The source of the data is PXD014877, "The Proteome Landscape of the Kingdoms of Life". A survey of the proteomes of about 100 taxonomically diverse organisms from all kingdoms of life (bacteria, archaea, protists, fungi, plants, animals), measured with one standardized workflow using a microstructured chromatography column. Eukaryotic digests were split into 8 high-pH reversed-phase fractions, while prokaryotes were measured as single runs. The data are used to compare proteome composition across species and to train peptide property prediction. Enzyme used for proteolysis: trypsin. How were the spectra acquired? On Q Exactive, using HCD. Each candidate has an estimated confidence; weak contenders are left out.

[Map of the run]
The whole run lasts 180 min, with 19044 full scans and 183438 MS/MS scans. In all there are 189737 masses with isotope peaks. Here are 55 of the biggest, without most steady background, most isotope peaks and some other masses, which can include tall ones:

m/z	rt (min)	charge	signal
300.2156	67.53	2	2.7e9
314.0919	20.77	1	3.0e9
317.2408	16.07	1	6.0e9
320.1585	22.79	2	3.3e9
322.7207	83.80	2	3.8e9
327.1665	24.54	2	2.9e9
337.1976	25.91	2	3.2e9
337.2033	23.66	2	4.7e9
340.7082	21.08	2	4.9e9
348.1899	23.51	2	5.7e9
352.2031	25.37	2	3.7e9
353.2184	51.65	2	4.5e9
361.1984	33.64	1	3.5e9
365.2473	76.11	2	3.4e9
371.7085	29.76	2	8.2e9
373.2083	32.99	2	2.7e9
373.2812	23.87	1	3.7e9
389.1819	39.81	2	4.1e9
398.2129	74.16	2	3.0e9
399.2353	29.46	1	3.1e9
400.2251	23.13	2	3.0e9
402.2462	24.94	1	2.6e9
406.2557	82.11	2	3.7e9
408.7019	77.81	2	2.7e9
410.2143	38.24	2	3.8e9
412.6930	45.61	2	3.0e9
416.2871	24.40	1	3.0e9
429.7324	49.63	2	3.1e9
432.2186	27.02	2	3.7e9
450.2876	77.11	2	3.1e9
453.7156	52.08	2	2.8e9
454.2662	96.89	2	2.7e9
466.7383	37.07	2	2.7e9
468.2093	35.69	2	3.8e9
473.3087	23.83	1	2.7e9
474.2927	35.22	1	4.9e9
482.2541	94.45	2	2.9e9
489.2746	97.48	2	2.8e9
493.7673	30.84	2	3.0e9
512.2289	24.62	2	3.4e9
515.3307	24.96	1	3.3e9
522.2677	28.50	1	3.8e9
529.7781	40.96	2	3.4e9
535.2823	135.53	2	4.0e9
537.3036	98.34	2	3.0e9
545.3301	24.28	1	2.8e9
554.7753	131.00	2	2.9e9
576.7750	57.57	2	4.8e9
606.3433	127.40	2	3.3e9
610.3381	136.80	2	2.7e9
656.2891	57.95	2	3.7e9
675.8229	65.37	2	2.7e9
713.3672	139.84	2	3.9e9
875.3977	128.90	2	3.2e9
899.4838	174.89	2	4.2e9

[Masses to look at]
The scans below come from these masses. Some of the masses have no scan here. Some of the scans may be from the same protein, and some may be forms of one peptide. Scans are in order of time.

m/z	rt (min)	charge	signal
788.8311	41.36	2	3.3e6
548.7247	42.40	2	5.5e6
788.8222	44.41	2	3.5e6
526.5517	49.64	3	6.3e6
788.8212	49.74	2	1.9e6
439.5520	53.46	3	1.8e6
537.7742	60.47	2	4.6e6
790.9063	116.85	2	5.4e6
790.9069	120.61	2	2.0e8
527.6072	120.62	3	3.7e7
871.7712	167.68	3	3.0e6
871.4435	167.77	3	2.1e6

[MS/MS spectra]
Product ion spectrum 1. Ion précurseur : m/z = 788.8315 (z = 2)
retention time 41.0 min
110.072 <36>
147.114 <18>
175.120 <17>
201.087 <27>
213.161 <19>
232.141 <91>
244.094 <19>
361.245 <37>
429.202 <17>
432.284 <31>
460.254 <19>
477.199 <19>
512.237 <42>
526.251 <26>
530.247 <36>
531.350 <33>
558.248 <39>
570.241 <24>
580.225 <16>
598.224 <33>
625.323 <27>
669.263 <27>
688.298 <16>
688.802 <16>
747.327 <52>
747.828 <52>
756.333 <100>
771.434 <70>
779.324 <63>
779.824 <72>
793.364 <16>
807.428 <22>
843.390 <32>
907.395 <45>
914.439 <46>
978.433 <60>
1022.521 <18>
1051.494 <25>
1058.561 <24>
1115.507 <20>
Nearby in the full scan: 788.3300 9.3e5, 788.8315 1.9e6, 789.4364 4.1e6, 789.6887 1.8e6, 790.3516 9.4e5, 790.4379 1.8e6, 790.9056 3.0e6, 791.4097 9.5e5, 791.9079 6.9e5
Assignments: immonium H 110.072 | y_1 175.120 | b_2 201.087 | y_2 232.141 | y_4 460.254 | y_10-CH4SO++ 526.251 | y_10++ 558.248 | b_5-H2O 580.225 | b_5 598.224 | b_6 669.263 | y_12++ 688.298 | y_12++ isotope 688.802 | prec-CH4SO++ 756.333 | prec-H2O++ 779.324 | prec-NH3++ 779.824 | y_7 793.364 | y_8 907.395 | y_9-CH4SO 914.439 | y_9 978.433 | y_10-CH4SO 1051.494 | y_10 1115.507
Proposed peptides:
  EAMEHANGM(+15.99)ELDGR with an M+1 precursor	99%
Source protein: Transformer-2 protein homolog alpha (RCJMB04_4g4, Q5ZLY6)

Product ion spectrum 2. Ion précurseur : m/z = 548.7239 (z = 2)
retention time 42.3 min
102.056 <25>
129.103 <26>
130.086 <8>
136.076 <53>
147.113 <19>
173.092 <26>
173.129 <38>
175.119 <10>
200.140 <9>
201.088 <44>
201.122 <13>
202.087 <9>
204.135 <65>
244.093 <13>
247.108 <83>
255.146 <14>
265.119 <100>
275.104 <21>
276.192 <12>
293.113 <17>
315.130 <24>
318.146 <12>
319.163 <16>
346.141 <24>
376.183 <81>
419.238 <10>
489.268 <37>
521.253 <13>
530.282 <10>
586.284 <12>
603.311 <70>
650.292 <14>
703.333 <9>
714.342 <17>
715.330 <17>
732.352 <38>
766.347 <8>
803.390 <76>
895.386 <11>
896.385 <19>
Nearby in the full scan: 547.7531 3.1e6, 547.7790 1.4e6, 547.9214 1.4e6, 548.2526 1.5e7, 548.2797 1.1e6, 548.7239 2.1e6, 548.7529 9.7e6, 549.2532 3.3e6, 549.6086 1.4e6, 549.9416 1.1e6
Assignments: a_1 102.056 | a_2 173.092 | y_1 175.119 | b_2 201.088 | y_5 521.253 | y_6 650.292
Proposed peptides:
  EADMETMGGR	70%
Source protein: Fatty acid binding protein 6 (FABP6, A0A8V0Y9B5), if the peptide is right
Further peaks fit a co-eluting peptide: EYAENIGDGK [z=2] - y_1 147.113 | y_2 204.135 | b_2 293.113 | y_3 319.163 | y_4 376.183 | y_5 489.268 | y_6 603.311 | y_7 732.352 | y_8 803.390

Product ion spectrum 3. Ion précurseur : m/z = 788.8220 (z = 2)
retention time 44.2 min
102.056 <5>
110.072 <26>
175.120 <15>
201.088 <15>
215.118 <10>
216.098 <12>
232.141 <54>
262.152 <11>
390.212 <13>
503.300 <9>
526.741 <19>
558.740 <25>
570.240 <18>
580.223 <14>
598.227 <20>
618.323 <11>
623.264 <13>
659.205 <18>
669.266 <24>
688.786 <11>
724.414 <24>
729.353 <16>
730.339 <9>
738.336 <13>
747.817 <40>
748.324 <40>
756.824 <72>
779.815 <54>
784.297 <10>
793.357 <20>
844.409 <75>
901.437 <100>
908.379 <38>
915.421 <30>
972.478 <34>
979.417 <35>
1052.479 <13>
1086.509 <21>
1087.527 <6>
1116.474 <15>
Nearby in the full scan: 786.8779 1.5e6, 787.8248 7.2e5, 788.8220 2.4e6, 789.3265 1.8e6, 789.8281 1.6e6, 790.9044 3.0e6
Assignments: a_1 102.056 | immonium H 110.072 | y_1 175.120 | b_2 201.088 | y_2-NH3 215.118 | y_2 232.141 | y_10-CH4SO++ 526.741 | y_10++ 558.740 | a_5 570.240 | b_5-H2O 580.223 | b_5 598.227 | y_11++ 623.264 | b_6 669.266 | y_12++ 688.786 | y_7-CH4SO 729.353 | prec-CH4SO++ 756.824 | prec-H2O++ 779.815 | b_7 784.297 | y_7 793.357 | y_8 908.379 | y_9-CH4SO 915.421 | y_9 979.417 | y_10-CH4SO 1052.479 | y_10 1116.474
Proposed peptides:
  EAMEHAN(+0.98)GM(+15.99)ELDGR	99%
Source protein: Transformer-2 protein homolog alpha (RCJMB04_4g4, Q5ZLY6)

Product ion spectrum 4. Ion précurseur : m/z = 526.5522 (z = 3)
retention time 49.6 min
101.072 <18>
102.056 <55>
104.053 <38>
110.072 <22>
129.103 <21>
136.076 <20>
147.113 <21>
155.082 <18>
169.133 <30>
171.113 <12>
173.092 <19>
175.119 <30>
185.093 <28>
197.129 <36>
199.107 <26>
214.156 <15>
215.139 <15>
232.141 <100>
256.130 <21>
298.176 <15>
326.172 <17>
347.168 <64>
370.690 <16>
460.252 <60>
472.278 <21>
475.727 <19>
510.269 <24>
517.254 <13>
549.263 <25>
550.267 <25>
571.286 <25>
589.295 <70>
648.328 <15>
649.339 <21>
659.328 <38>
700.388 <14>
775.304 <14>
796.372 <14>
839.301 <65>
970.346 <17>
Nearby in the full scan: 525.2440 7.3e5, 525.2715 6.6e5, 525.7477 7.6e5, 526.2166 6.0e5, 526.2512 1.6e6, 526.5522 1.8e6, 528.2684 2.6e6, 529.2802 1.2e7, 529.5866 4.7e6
Assignments: a_1 102.056 | immonium M 104.053 | immonium H 110.072 | a_2 173.092 | y_1 175.119 | y_2 232.141 | y_3 347.168 | y_4 460.252 | y_5-H2O 571.286 | y_5 589.295 | b_8-H2O 839.301 | b_9-H2O 970.346
Proposed peptides:
  EAM(+15.99)EHAN(+0.98)GMELDGR with an M+1 precursor	75%
Source protein: Transformer-2 protein homolog alpha (RCJMB04_4g4, Q5ZLY6), if the peptide is right

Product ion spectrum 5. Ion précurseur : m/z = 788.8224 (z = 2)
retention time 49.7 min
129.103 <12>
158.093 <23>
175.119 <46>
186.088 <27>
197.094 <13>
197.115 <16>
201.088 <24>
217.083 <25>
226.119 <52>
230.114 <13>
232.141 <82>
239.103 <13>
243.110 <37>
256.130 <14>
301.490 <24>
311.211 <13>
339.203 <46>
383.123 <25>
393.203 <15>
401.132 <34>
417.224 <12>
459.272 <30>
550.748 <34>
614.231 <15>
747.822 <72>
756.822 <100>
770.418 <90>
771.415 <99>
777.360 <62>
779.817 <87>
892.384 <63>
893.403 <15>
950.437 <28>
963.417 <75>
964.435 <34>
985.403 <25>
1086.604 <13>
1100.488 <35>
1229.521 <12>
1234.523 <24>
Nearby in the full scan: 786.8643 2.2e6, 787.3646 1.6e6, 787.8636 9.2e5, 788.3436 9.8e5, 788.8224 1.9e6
The same precursor as scan 3, but 6 min later. A modification may sit on another residue here, which would move the fragments between the two sites. Recurring here: that scan's b_2, y_1 and y_2.
Assignments: y_1-NH3 158.093 | y_1 175.119 | b_2 201.088 | y_2 232.141 | y_10++ 550.748 | b_5 614.231 | prec-CH4SO++ 756.822 | y_7 777.360 | prec-H2O++ 779.817 | y_8 892.384 | y_9 963.417 | y_10 1100.488 | y_11 1229.521
Proposed peptides:
  EAM(+15.99)EHAN(+0.98)GMELDGR	99%
Source protein: Transformer-2 protein homolog alpha (RCJMB04_4g4, Q5ZLY6)

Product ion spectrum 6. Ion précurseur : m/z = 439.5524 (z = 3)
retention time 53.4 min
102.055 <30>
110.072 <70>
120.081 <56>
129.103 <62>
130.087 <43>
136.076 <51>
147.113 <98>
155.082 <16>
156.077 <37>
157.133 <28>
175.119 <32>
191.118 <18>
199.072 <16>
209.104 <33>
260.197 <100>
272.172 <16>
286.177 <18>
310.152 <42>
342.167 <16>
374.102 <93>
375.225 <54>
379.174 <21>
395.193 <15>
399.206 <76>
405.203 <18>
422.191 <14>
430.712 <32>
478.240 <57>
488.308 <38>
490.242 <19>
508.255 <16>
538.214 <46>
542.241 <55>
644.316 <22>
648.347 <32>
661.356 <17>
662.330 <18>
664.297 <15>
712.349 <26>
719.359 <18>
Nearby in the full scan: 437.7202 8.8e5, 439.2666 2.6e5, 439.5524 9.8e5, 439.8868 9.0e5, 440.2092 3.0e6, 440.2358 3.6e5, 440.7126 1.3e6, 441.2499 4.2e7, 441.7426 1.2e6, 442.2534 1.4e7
Assignments: immonium H 110.072 | immonium Y 136.076 | y_1 175.119 | b_2 209.104 | b_3 310.152 | y_3 379.174 | y_7++ 405.203 | y_4-CH4SO 478.240 | b_5-H2O 490.242 | b_5 508.255 | y_4 542.241 | b_7-H2O 644.316 | y_6-CH4SO 648.347 | b_7 662.330 | y_6 712.349
Proposed peptides:
  AHTPTPGIYM(+15.99)GR	99%
Source protein: Transformer-2 protein homolog alpha (RCJMB04_4g4, Q5ZLY6)

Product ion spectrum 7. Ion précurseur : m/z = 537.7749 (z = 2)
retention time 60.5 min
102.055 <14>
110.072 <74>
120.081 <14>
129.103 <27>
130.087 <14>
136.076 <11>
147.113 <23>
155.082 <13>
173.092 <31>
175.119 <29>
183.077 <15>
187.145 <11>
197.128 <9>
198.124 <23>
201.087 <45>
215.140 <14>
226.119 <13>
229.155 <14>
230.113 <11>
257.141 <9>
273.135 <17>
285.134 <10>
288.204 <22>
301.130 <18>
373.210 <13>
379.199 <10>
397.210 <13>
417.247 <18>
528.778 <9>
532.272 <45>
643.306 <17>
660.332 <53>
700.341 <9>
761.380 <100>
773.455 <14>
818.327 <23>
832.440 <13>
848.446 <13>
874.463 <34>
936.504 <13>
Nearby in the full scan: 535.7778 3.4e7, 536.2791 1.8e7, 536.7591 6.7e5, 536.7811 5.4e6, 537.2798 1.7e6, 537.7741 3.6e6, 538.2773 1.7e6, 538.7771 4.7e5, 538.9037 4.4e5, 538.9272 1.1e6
Assignments: a_1 102.055 | a_2 173.092 | y_1 175.119 | b_2-H2O 183.077 | internal LT-CO 187.145 | internal LT-H2O 197.128 | b_2 201.087 | internal LT 215.140 | internal TQ 230.113 | y_2 288.204 | b_4-H2O 397.210 | y_3 417.247 | y_4 532.272 | y_5-NH3 643.306 | y_5 660.332 | y_6 761.380 | y_7 874.463
Proposed peptides:
  EALTQDELR	99%
Source protein: Oral-facial-digital syndrome 1 (V9GVH4)

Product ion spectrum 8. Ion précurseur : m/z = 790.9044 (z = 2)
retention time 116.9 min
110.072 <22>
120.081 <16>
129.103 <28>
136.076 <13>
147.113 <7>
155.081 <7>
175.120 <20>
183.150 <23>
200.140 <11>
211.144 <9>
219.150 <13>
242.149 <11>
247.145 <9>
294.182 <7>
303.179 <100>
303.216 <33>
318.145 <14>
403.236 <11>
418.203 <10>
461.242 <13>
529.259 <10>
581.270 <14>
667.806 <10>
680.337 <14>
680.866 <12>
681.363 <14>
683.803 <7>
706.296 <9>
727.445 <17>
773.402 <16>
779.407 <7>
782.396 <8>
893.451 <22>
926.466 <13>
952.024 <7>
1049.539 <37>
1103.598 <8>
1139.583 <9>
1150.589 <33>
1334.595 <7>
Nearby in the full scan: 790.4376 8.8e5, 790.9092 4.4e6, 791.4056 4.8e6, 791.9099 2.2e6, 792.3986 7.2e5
Assignments: immonium Y 136.076 | internal GP 155.081 | y_1 175.120 | internal PL-CO 183.150 | internal PL 211.144 | y_2 303.179 | b_3 318.145 | y_3 418.203 | y_4 581.270 | y_5 680.337 | y_12++ 680.866 | y_12++ isotope 681.363 | y_6 779.407 | prec-NH3++ 782.396 | y_7 893.451 | y_9 1049.539 | y_10 1150.589
Proposed peptides:
  YGPLTGVNVVYDQR	99%
Source protein: Transformer-2 protein homolog alpha (RCJMB04_4g4, Q5ZLY6)

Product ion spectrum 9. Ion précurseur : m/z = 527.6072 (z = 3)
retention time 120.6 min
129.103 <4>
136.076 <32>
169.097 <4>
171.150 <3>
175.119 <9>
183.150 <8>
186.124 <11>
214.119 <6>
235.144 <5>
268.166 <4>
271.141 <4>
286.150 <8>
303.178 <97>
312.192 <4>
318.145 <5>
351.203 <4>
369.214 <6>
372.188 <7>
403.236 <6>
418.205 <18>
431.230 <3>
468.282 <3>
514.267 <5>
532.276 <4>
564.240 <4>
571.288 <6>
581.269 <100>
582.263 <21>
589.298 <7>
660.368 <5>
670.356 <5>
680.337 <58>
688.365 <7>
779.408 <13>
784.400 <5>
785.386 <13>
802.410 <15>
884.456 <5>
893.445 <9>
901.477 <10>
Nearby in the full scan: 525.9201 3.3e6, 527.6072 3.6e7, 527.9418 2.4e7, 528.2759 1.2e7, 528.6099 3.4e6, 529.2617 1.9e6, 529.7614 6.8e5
The same neutral mass as scan 8, at another charge, but 4 min later. Recurring here: scan 8's b_3, y_1, y_2, y_3, y_4, y_5, y_6 and y_7.
Assignments: immonium Y 136.076 | y_1 175.119 | internal VN-CO 186.124 | internal VN 214.119 | internal GPL 268.166 | internal GVN 271.141 | y_2-NH3 286.150 | y_2 303.178 | internal PLT 312.192 | b_3 318.145 | internal GPLT 369.214 | internal TGVN 372.188 | a_4 403.236 | y_3 418.205 | b_4 431.230 | internal PLTGV 468.282 | b_5-H2O 514.267 | b_5 532.276 | y_4-NH3 564.240 | b_6-H2O 571.288 | y_4 581.269 | b_6 589.298 | a_7 660.368 | b_7-H2O 670.356 | y_5 680.337 | b_7 688.365 | y_6 779.408 | b_8-H2O 784.400 | b_8-NH3 785.386 | b_8 802.410 | b_9-NH3 884.456 | y_7 893.445 | b_9 901.477
Proposed peptides:
  YGPLTGVNVVYDQR	99%
Source protein: Transformer-2 protein homolog alpha (RCJMB04_4g4, Q5ZLY6)

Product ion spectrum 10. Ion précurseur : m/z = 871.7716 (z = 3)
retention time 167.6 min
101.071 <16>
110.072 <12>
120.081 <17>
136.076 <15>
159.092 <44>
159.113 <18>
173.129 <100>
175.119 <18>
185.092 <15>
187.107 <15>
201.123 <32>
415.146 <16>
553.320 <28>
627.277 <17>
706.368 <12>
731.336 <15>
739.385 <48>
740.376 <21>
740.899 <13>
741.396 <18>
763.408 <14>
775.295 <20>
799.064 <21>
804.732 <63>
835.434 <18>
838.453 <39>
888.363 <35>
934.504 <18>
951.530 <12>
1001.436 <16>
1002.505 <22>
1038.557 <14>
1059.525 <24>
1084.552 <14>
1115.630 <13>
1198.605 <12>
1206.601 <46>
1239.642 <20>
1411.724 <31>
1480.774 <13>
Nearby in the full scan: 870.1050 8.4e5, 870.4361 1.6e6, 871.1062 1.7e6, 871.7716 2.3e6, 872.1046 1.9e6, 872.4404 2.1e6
Assignments: immonium Q 101.071 | immonium H 110.072 | a_2 173.129 | y_1 175.119 | internal PS 185.092 | b_2 201.123 | internal PSDD 415.146 | y_4 553.320 | y_13++ 706.368 | y_6 739.385 | b_7 775.295 | y_22+++ 804.732 | y_7 838.453 | y_8-NH3 934.504 | y_8 951.530 | y_9 1038.557 | y_22++ 1206.601 | y_11 1239.642 | y_13 1411.724
Proposed peptides:
  TVPSDDC(+57.02)SLLITASNSLVADHLQR with an M+1 precursor	90%
Source protein: Oral-facial-digital syndrome 1 (V9GVH4)

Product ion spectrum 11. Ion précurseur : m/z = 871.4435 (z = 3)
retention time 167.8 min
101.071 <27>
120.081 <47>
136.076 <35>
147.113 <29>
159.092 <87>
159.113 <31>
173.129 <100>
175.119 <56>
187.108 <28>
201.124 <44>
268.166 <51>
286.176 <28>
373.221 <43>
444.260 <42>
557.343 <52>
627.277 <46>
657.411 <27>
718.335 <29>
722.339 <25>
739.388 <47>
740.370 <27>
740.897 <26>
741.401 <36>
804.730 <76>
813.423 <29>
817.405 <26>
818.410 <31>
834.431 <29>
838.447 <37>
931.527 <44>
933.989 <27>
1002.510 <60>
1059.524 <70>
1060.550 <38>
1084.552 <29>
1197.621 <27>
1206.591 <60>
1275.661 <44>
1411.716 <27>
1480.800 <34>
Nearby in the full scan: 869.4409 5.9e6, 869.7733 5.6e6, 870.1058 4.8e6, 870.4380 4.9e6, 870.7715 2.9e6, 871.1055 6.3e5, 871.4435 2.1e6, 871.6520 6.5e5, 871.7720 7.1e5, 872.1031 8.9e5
Assignments: immonium Q 101.071 | a_2 173.129 | y_1 175.119 | b_2 201.124 | internal ITA-H2O 268.166 | internal ITA 286.176 | y_6 739.388 | y_22+++ 804.730 | y_7 838.447 | y_22++ 1206.591 | y_13 1411.716
Proposed peptides:
  TVPSDDC(+57.02)SLLITASNSLVADHLQR	60%
Source protein: Oral-facial-digital syndrome 1 (V9GVH4), if the peptide is right

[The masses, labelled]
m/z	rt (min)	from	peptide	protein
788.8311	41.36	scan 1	EAMEHANGM(+15.99)ELDGR with an M+1 precursor	Transformer-2 protein homolog alpha (Q5ZLY6)
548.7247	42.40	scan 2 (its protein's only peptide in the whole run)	EADMETMGGR (uncertain)	FABP6, if the peptide is right (rests on one peptide)
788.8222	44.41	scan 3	EAMEHAN(+0.98)GM(+15.99)ELDGR	Transformer-2 protein homolog alpha (Q5ZLY6)
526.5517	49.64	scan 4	EAM(+15.99)EHAN(+0.98)GMELDGR with an M+1 precursor (uncertain)	Transformer-2 protein homolog alpha (Q5ZLY6), if the peptide is right
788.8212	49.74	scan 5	EAM(+15.99)EHAN(+0.98)GMELDGR	Transformer-2 protein homolog alpha (Q5ZLY6)
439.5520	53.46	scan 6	AHTPTPGIYM(+15.99)GR	Transformer-2 protein homolog alpha (Q5ZLY6)
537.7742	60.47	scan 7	EALTQDELR	Oral-facial-digital syndrome 1 (V9GVH4)
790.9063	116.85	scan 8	YGPLTGVNVVYDQR	Transformer-2 protein homolog alpha (Q5ZLY6)
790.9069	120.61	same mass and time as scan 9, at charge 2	YGPLTGVNVVYDQR	Transformer-2 protein homolog alpha (Q5ZLY6)
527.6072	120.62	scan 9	YGPLTGVNVVYDQR	Transformer-2 protein homolog alpha (Q5ZLY6)
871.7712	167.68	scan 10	TVPSDDC(+57.02)SLLITASNSLVADHLQR with an M+1 precursor	Oral-facial-digital syndrome 1 (V9GVH4)
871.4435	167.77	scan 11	TVPSDDC(+57.02)SLLITASNSLVADHLQR (uncertain)	Oral-facial-digital syndrome 1 (V9GVH4), if the peptide is right

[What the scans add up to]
- Scans 1, 3, 5, 6, 8 and 9: 3 peptides of Transformer-2 protein homolog alpha (RCJMB04_4g4, Q5ZLY6). These scans cover residues 144-157, 177-190 and 202-213 of its 277 residues. Scan 4 may belong here too.
- Scans 7 and 10: 2 peptides of Oral-facial-digital syndrome 1 (V9GVH4). These scans cover residues 7-15 and 56-79 of its 1012 residues. Scan 11 may belong here too.